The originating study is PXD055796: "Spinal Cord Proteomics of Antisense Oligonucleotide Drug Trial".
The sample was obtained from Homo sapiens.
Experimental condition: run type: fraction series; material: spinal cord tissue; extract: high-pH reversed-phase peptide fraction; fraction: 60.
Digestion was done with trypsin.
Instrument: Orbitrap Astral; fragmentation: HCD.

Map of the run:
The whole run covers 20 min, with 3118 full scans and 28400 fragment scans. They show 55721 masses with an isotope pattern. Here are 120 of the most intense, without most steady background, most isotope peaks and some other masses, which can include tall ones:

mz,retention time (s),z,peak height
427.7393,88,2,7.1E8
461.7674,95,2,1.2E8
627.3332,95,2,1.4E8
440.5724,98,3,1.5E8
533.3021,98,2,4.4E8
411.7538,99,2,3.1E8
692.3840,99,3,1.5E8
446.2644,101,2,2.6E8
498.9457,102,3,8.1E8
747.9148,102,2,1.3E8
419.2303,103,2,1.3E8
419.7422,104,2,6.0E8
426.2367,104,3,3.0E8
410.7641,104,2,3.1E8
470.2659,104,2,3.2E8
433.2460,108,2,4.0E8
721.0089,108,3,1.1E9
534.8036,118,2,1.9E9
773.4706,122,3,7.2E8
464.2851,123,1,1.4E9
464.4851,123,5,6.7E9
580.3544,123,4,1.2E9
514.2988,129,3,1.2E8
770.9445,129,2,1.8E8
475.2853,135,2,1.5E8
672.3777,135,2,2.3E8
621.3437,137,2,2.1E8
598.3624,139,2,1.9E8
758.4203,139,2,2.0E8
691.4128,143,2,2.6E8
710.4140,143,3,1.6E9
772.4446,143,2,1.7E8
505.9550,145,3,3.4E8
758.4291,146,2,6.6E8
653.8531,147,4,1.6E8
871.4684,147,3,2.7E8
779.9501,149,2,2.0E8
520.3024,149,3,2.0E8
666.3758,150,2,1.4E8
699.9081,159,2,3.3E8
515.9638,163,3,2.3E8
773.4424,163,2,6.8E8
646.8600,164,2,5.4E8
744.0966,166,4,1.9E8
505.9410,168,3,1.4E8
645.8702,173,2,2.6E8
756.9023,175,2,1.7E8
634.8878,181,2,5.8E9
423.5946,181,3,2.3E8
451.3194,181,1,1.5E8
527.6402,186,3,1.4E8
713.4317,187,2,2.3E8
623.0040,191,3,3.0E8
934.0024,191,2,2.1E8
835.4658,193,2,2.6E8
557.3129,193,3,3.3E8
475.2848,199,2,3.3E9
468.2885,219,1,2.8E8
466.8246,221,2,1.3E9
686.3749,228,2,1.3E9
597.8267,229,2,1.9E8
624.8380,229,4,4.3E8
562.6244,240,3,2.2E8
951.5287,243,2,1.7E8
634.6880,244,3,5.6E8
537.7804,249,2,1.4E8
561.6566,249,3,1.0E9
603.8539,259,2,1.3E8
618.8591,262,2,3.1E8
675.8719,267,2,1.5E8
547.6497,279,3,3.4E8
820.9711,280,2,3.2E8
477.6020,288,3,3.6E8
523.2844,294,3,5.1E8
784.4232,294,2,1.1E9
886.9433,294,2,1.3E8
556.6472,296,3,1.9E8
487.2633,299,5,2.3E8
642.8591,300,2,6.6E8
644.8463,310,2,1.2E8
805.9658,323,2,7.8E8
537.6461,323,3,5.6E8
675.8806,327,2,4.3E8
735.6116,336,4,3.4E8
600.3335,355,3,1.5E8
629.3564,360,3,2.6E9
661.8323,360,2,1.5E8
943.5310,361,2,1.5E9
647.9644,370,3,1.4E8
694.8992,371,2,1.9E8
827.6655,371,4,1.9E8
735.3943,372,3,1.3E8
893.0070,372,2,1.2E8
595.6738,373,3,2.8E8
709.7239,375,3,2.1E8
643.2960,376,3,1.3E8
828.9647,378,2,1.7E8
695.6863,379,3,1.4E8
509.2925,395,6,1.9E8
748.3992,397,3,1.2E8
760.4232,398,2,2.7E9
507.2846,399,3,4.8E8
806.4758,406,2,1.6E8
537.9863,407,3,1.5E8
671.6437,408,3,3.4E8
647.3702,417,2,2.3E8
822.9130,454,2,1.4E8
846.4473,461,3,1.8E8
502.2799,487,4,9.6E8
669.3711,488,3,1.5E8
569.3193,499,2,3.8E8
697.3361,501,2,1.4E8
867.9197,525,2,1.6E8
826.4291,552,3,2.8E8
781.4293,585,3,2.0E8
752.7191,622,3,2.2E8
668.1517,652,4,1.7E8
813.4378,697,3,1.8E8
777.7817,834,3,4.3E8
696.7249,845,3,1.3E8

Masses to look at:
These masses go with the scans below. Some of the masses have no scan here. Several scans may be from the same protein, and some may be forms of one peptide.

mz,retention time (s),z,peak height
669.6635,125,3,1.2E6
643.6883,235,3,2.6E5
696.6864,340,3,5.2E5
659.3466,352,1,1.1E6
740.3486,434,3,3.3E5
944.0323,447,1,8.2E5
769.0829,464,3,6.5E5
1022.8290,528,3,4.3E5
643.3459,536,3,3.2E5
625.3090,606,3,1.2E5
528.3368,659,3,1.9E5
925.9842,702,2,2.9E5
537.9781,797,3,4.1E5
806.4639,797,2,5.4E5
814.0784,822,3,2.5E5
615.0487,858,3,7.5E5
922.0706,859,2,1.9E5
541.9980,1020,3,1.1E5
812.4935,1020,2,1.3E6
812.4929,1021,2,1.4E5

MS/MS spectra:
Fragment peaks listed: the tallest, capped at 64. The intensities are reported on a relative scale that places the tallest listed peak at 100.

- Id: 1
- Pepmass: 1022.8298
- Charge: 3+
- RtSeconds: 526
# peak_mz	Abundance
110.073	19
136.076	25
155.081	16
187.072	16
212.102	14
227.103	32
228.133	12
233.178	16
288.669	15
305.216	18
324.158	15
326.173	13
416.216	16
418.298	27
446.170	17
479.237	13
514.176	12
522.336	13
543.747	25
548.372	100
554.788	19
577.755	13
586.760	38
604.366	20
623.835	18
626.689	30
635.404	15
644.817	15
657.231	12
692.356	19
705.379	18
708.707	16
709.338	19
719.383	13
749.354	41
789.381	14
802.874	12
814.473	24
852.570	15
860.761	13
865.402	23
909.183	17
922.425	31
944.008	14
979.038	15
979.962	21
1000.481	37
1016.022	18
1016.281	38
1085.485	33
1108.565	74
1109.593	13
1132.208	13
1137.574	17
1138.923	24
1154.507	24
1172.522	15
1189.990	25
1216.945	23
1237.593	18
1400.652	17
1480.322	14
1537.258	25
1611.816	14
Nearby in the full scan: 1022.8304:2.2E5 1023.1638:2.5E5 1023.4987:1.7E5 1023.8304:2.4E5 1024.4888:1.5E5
Peptide: [TMTpro]-AAEEC[Carbamidomethyl]GYSVQVISMEPESC[Carbamidomethyl]SPK[TMTpro]
Chance of being right: 90%
Fragment assignments: y2 at 548.372, y7 at 1108.565, b7 at 1085.485, b6 at 922.425, immonium Y at 136.076, b8-H2O at 1154.507, b5 at 865.402, y7^2 at 554.788, cleaved tag at 305.216, y8 at 1237.593, b4 at 705.379, y3 at 635.404, b8 at 1172.522, b12 at 1611.816

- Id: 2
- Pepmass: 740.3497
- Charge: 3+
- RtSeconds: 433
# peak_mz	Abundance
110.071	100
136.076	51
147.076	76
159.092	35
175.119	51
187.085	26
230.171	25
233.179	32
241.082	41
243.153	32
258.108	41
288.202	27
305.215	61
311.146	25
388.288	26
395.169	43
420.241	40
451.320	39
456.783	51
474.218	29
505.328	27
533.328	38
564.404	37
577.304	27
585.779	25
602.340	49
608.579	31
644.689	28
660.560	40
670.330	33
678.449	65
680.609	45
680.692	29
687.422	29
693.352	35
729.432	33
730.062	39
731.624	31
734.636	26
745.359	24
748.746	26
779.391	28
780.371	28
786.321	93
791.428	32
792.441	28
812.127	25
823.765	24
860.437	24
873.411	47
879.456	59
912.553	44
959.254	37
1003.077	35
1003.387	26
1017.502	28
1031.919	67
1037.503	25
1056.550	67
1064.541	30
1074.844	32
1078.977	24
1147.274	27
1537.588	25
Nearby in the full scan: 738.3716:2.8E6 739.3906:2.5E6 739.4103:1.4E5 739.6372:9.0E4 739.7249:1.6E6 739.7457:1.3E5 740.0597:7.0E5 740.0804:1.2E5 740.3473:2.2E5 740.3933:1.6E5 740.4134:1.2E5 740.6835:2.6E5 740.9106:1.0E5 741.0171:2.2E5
Peptide: [TMTpro]-DSWWSSGLQHEQPTEQ
Chance of being right: 90%
Fragment assignments: immonium H at 110.071, y1 at 147.076, cleaved tag at 305.215, b12^2 at 873.411, y2-H2O at 258.108, b1 at 420.241, b3 at 693.352, immonium W at 159.092, y4 at 474.218

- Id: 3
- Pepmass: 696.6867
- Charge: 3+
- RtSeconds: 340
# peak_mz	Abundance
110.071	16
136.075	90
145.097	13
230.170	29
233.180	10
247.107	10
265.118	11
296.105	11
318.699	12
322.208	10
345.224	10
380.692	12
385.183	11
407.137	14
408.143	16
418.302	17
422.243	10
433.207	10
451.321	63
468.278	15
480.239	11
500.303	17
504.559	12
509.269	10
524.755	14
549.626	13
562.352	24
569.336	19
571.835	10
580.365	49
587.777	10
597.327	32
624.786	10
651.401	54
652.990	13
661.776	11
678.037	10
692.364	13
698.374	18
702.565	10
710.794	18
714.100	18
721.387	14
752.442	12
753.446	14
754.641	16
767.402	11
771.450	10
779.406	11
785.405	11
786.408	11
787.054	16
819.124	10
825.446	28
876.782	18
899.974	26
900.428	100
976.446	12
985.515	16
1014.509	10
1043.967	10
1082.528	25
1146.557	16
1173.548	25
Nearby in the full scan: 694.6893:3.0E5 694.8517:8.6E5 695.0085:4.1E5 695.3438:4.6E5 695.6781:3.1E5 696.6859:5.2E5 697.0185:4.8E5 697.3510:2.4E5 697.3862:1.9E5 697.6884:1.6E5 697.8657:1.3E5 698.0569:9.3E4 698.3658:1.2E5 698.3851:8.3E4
Peptide: [TMTpro]-YETSDLC[Carbamidomethyl]YTAEK[TMTpro]
Chance of being right: 99%
Fragment assignments: b5 at 900.428, immonium Y at 136.075, y1 at 451.321, y3 at 651.401, y2 at 580.365, b2 at 597.327, b7 at 1173.548, y2-H2O at 562.352, a2 at 569.336, b3 at 698.374, b1 at 468.278, y4 at 752.442, b4 isotope at 786.408, b4 at 785.405, int(YT) at 265.118, b4-H2O at 767.402, int(YT-H2O) at 247.107

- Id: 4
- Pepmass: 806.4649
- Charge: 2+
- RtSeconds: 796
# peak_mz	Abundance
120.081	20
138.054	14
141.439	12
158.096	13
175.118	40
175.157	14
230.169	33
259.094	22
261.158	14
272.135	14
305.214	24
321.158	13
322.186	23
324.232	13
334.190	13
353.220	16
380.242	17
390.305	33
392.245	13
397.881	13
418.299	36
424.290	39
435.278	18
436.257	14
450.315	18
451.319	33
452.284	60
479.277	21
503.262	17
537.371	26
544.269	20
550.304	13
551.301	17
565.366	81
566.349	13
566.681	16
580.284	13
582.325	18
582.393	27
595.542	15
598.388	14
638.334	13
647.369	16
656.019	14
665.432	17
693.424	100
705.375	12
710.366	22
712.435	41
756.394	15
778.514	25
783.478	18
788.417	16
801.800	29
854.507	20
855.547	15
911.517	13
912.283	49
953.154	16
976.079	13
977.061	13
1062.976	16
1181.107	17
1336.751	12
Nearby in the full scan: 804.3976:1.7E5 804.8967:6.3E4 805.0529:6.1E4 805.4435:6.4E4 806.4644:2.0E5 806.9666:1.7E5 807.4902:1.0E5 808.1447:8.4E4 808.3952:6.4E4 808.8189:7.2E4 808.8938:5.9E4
Peptide: [TMTpro]-FLFAAC[Carbamidomethyl]FK[TMTpro]
Chance of being right: 99%
Fragment assignments: b2 at 565.366, b1 at 452.284, b3 at 712.435, a1 at 424.290, y1 at 451.319, a2 at 537.371, cleaved tag at 305.214, immonium F at 120.081, b5 at 854.507, b4 at 783.478, y2 at 598.388

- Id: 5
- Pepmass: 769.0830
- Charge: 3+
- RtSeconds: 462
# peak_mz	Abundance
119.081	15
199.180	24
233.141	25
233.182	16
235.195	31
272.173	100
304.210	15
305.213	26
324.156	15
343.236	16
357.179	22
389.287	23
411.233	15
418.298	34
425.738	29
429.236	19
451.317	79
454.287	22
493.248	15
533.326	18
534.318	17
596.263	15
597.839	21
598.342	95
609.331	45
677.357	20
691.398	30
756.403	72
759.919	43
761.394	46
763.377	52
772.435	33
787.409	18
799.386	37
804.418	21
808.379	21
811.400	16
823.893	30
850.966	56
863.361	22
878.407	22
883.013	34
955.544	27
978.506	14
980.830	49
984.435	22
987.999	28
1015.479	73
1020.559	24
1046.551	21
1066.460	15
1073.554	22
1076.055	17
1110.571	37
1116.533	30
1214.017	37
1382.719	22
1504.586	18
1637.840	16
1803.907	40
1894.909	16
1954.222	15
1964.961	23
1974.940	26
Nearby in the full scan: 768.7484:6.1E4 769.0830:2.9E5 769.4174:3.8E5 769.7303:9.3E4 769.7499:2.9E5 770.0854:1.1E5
Peptide: [TMTpro]-LDDDK[TMTpro]PPEIC[Carbamidomethyl]LEPR
Chance of being right: 90%
Fragment assignments: y2 at 272.173, b5^2 at 598.342, b4 at 763.377, b8^2 at 759.919, y9 at 1110.571, b1 at 418.298, cleaved tag at 305.213, y6 at 787.409, b2 at 533.326, int(PPE) at 324.156

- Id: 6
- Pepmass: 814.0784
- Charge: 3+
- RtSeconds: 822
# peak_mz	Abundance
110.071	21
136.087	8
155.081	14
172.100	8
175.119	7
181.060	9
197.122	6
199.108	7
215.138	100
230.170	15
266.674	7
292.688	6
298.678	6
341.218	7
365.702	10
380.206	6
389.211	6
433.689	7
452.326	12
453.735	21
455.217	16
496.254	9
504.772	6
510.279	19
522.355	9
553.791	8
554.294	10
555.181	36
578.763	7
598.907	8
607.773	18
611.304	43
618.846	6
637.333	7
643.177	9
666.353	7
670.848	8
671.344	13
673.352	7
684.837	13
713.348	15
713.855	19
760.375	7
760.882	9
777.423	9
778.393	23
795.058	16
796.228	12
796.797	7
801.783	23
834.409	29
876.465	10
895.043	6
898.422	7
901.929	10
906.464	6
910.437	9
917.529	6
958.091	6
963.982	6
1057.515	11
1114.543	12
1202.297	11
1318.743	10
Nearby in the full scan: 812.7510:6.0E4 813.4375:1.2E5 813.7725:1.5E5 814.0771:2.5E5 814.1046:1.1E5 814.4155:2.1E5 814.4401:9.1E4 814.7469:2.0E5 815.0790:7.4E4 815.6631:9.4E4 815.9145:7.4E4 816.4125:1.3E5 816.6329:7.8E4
Peptide: [TMTpro]-TFSHELSDFGLESTAGEIPV
Chance of being right: 99%
Fragment assignments: y2 at 215.138, b8^2 at 611.304, b12^2 at 834.409, b5^2 at 453.735, immonium H at 110.071, b10^2 isotope at 713.855, b6^2 at 510.279, b10^2 at 713.348, b9^2 at 684.837, b7^2 isotope at 554.294, b4 at 777.423, b11-H2O^2 at 760.882, b7^2 at 553.791, b15^2 at 963.982, b4-H2O^2 at 380.206, b4^2 at 389.211, b5 at 906.464

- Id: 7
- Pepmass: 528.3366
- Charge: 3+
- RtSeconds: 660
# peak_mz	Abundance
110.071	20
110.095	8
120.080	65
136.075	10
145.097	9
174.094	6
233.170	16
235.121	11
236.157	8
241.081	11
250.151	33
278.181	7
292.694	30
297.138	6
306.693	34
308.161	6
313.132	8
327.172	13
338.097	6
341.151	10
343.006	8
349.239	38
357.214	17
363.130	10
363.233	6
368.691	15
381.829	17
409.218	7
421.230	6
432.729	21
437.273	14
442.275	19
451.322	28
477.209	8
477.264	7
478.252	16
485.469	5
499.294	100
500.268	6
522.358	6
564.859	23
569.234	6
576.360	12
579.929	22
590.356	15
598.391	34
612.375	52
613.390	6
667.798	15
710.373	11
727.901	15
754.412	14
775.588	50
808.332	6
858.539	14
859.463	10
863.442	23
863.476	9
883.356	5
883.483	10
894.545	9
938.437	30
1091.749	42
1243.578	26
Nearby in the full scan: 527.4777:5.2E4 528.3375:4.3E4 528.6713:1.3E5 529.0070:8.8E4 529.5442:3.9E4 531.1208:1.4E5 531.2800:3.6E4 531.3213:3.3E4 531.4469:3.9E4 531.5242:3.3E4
Peptide: [TMTpro]-HGLIFLFK[TMTpro]
Chance of being right: 98%
Fragment assignments: b2 at 499.294, immonium F at 120.080, b3 at 612.375, y2 at 598.391, b3^2 at 306.693, b2^2 at 250.151, y1 at 451.322, immonium H at 110.071, b1 at 442.275, y4 at 858.539, b4^2 at 363.233

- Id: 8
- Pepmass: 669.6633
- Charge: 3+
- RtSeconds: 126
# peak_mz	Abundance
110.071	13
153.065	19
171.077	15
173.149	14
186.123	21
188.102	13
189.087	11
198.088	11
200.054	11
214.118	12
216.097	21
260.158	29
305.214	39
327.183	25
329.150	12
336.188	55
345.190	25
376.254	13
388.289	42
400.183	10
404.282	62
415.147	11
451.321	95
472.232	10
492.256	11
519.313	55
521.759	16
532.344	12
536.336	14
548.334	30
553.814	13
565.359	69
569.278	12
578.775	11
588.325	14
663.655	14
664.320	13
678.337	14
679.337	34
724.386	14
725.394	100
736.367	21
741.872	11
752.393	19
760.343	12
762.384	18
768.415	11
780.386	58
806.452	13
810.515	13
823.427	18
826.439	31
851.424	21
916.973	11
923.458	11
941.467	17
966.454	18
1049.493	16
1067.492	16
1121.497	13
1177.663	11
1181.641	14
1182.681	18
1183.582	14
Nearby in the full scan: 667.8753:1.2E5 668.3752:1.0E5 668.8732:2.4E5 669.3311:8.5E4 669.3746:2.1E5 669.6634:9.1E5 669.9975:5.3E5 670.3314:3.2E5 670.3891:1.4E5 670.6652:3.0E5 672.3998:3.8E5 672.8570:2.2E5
Peptide: [TMTpro]-VDC[Carbamidomethyl]TAN[Deamidated]TNTC[Carbamidomethyl]NK[TMTpro]
Chance of being right: 85%
Other possibilities: [TMTpro]-VDC[Carbamidomethyl]TANTN[Deamidated]TC[Carbamidomethyl]NK[TMTpro] (prob. 10%)
Fragment assignments (top candidate): y3 at 725.394, y1 at 451.321, y2 at 565.359, b1 at 404.282, b4 at 780.386, b2 at 519.313, cleaved tag at 305.214, b3 at 679.337, y4 at 826.439, y2-NH3 at 548.334, b5 at 851.424, int(TN) at 216.097, a4 at 752.393, b4-H2O at 762.384, b6 at 966.454, a5 at 823.427, b7 at 1067.492, b7-H2O at 1049.493, prec-H2O^3 at 663.655, int(TN-CO) at 188.102, y7^2 at 578.775, int(TN-H2O) at 198.088, y5-NH3 at 923.458

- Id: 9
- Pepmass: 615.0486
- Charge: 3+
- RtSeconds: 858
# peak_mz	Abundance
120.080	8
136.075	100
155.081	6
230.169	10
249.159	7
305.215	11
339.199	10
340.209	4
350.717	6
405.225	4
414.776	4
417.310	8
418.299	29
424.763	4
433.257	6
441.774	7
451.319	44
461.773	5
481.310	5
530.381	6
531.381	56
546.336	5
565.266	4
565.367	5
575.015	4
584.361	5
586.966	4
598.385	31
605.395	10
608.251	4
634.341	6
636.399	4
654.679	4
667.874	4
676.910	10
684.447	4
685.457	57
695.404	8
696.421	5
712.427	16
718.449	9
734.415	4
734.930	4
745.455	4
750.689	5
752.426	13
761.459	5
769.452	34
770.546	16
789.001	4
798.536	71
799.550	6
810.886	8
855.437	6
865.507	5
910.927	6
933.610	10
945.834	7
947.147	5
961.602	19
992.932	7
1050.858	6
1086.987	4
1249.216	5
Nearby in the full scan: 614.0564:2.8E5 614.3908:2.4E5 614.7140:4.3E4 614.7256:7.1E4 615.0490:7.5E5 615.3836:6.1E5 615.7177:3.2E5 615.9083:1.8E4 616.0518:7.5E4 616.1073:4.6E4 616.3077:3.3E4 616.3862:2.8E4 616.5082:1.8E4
Peptide: [TMTpro]-ILPGLYIGNFK[TMTpro]
Chance of being right: 99%
Fragment assignments: immonium Y at 136.075, b5 at 798.536, b4 at 685.457, b2 at 531.381, y1 at 451.319, y4 at 769.452, y2 at 598.385, b1 at 418.299, b6 at 961.602, a5 at 770.546, y3 at 712.427, y4-NH3 at 752.426, cleaved tag at 305.215, a6 at 933.610, immonium F at 120.080, y3-NH3 at 695.404, y5^2 at 441.774, int(PG) at 155.081, y5-NH3^2 at 433.257, y5-NH3 at 865.507

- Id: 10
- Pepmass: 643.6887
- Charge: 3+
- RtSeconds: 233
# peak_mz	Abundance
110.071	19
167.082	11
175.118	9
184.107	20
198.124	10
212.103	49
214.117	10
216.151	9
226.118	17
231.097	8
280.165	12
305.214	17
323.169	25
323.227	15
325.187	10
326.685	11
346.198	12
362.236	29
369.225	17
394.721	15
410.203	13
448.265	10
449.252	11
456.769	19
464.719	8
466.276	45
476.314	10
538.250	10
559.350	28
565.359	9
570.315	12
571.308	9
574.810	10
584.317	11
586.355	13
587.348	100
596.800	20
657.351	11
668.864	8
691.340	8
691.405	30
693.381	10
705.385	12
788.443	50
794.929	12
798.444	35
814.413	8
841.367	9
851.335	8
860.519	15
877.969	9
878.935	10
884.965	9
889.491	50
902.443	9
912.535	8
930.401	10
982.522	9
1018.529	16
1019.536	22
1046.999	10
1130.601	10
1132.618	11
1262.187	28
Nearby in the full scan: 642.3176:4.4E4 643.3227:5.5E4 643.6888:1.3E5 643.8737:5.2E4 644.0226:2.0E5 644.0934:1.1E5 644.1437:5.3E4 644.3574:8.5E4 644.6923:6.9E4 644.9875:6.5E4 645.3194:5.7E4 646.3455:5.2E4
Peptide: [TMTpro]-GPQPNLETPPQPPPR
Chance of being right: 99%
Fragment assignments: b3 at 587.348, y7 at 788.443, y8 at 889.491, y4 at 466.276, b5 at 798.444, b1 at 362.236, a3 at 559.350, int(PQP) at 323.169, y3 at 369.225, cleaved tag at 305.214, y9 at 1018.529, y7^2 at 394.721, b3-NH3 at 570.315, y6^2 at 346.198, y4-NH3 at 449.252, y4-H2O at 448.265, int(PNL) at 325.187, y1 at 175.118

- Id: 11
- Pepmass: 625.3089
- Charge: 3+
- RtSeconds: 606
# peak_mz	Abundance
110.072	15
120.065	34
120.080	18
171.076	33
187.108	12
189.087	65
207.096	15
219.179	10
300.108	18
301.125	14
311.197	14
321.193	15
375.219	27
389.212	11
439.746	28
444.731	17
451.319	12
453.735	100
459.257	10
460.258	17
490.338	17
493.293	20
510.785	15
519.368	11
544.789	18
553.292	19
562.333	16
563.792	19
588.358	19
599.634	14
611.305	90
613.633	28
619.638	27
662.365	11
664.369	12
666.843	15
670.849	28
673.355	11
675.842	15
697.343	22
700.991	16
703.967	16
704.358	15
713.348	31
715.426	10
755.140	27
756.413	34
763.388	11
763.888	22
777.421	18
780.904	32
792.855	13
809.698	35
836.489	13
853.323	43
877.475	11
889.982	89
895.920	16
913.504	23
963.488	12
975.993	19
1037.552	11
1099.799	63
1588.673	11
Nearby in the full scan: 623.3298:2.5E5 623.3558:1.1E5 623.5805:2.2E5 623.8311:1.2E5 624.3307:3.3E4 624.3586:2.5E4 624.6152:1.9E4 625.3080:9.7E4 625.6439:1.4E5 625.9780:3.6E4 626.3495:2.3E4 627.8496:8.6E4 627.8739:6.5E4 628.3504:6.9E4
Compared with scan 6, the neutral mass is about 566.31 Da lighter. Shared peaks include scan 6's b4, b4^2, b5^2, b8^2 and b10^2.
Peptide: [TMTpro]-TFSHELSDFGLEST
Chance of being right: 70%
Fragment assignments: b5^2 at 453.735, b8^2 at 611.305, y2-H2O at 189.087, y1 at 120.065, b10^2 at 713.348, prec-NH3^3 at 619.638, b4 at 777.421, b7-H2O^2 at 544.789, immonium F at 120.080, b5-H2O^2 at 444.731, b9-H2O^2 at 675.842, y2 at 207.096, immonium H at 110.072, b4^2 at 389.212

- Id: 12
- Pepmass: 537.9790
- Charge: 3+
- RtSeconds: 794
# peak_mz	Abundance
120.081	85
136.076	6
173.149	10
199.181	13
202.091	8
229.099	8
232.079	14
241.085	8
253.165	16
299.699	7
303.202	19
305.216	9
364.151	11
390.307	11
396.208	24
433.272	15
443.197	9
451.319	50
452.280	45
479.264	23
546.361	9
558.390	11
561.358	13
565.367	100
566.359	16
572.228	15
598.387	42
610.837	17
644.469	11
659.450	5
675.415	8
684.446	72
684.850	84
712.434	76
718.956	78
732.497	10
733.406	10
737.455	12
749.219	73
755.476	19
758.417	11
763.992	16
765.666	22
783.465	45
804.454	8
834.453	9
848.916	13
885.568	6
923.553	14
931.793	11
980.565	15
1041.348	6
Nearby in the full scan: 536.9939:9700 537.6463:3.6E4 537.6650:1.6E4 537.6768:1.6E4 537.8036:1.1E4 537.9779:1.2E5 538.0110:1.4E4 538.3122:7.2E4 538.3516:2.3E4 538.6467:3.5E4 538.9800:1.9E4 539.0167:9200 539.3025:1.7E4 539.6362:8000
Same neutral mass as scan 4, in a different charge state and at about the same time. Recurring here: that scan's b1, b2, b3, b4, y1 and y2.
Peptide: [TMTpro]-FLFAAC[Carbamidomethyl]FK[TMTpro]
Chance of being right: 99%
Fragment assignments: b2 at 565.367, immonium F at 120.081, b3 at 712.434, a3 at 684.446, y1 at 451.319, b4 at 783.465, b1 at 452.280, y2 at 598.387, a4 at 755.476, y3 at 758.417, cleaved tag at 305.216, y2^2 at 299.699

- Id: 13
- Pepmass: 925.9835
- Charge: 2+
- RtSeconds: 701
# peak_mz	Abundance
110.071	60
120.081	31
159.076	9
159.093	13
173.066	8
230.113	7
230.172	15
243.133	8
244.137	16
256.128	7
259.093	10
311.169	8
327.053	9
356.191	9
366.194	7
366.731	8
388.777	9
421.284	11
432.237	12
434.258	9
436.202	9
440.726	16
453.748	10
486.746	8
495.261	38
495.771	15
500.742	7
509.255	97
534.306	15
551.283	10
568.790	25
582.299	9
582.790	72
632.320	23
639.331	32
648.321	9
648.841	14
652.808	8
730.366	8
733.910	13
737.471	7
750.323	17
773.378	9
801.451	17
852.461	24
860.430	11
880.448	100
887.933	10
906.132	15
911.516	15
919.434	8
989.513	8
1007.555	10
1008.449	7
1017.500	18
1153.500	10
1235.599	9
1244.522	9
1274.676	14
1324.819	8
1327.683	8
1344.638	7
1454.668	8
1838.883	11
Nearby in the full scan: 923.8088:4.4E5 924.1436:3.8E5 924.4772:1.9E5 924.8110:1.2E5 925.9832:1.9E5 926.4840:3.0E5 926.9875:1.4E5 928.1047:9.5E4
Peptide: [TMTpro]-EFNGQHFILEEAI
Chance of being right: 90%
Fragment assignments: b5 at 880.448, b6^2 at 509.255, b7^2 at 582.790, immonium H at 110.071, b8^2 at 639.331, immonium F at 120.081, b6 at 1017.500, b12^2 at 860.430, int(EE) at 259.093, b1 at 434.258, a6 at 989.513, int(LE) at 243.133, b6-NH3^2 at 500.742

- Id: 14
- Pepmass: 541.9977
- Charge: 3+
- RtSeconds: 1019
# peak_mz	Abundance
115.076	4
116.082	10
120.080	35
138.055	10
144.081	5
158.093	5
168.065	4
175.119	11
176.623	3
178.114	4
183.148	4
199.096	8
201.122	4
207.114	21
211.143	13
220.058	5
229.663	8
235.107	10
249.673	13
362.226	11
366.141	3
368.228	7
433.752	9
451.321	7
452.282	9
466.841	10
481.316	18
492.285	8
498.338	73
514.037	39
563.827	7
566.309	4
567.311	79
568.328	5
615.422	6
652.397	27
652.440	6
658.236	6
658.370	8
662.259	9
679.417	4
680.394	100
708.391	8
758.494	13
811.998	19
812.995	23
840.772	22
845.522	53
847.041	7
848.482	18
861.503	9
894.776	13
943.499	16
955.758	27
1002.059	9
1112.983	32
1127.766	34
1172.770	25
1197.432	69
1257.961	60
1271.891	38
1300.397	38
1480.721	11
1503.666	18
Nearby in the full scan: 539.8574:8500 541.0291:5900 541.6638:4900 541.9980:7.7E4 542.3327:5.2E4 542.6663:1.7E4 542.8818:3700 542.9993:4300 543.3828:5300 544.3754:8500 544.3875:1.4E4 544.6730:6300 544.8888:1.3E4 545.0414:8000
Peptide: [TMTpro]-FDLVSFIPLLR
Chance of being right: 99%
Fragment assignments: b3 at 680.394, b2 at 567.311, y4 at 498.338, y7 at 845.522, immonium F at 120.080, a3 at 652.397, b5-H2O at 848.482, y4-NH3 at 481.316, y6 at 758.494, y4^2 at 249.673, y1 at 175.119, b1 at 452.282, y1-NH3 at 158.093

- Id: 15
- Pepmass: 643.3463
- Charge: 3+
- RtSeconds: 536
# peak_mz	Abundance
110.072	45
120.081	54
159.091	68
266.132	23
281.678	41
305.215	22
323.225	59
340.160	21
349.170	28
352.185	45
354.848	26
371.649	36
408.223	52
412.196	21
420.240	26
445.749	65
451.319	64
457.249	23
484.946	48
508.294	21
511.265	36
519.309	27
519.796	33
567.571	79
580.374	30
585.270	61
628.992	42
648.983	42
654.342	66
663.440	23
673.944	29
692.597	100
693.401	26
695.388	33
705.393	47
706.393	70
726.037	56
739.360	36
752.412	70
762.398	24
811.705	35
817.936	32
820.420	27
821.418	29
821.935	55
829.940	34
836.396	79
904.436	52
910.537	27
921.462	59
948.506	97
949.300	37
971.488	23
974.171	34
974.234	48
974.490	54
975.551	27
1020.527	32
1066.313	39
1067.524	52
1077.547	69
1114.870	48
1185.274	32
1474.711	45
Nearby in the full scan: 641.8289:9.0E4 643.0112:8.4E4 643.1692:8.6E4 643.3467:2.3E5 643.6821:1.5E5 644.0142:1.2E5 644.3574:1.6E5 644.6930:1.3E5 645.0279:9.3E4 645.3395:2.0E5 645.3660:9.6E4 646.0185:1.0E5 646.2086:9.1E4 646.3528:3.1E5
Peptide: [TMTpro]-DVWDTVGVGDEK[TMTpro]
Chance of being right: 99%
Fragment assignments: y4 at 752.412, b7 at 1077.547, immonium W at 159.091, y6-H2O^2 at 445.749, y1 at 451.319, b5 at 921.462, b3 at 705.393, y2-H2O^2 at 281.678, y3 at 695.388, b6 at 1020.527, b2 at 519.309, b4 at 820.420, b1 at 420.240, cleaved tag at 305.215

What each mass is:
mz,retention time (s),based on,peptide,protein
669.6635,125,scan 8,[TMTpro]-VDC[Carbamidomethyl]TAN[Deamidated]TNTC[Carbamidomethyl]NK[TMTpro] (site uncertain),PDIA3
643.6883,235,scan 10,[TMTpro]-GPQPNLETPPQPPPR,SYNJ1
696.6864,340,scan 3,[TMTpro]-YETSDLC[Carbamidomethyl]YTAEK[TMTpro],MAP1B
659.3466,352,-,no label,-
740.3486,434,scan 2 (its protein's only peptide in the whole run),[TMTpro]-DSWWSSGLQHEQPTEQ,IRAG1 (rests on one peptide)
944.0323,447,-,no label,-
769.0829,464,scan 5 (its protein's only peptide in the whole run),[TMTpro]-LDDDK[TMTpro]PPEIC[Carbamidomethyl]LEPR,PHF24 (rests on one peptide)
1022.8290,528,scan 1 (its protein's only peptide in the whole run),[TMTpro]-AAEEC[Carbamidomethyl]GYSVQVISMEPESC[Carbamidomethyl]SPK[TMTpro],GSTCD (rests on one peptide)
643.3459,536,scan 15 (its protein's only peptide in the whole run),[TMTpro]-DVWDTVGVGDEK[TMTpro],KIF1B (rests on one peptide)
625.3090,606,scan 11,[TMTpro]-TFSHELSDFGLEST (uncertain),"PDIA3, if the peptide is right"
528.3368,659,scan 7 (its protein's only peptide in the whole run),[TMTpro]-HGLIFLFK[TMTpro],UCHL5 (rests on one peptide)
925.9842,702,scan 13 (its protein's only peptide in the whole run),[TMTpro]-EFNGQHFILEEAI,OXCT1 (rests on one peptide)
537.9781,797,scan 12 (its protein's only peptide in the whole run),[TMTpro]-FLFAAC[Carbamidomethyl]FK[TMTpro],LGI4 (rests on one peptide)
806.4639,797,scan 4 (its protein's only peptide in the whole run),[TMTpro]-FLFAAC[Carbamidomethyl]FK[TMTpro],LGI4 (rests on one peptide)
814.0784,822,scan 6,[TMTpro]-TFSHELSDFGLESTAGEIPV,PDIA3
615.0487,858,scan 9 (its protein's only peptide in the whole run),[TMTpro]-ILPGLYIGNFK[TMTpro],DUSP22 (rests on one peptide)
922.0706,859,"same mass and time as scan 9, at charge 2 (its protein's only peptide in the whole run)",[TMTpro]-ILPGLYIGNFK[TMTpro],DUSP22 (rests on one peptide)
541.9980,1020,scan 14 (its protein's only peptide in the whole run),[TMTpro]-FDLVSFIPLLR,VAC14 (rests on one peptide)
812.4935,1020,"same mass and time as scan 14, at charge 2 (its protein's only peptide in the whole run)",[TMTpro]-FDLVSFIPLLR,VAC14 (rests on one peptide)
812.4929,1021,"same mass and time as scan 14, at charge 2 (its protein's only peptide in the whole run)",[TMTpro]-FDLVSFIPLLR,VAC14 (rests on one peptide)

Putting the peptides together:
- Scans 6 and 8: 2 peptides of Protein disulfide-isomerase A3 (PDIA3, P30101). These scans cover residues 83-94 and 306-325 of its 505 residues. Scan 11 may belong here too.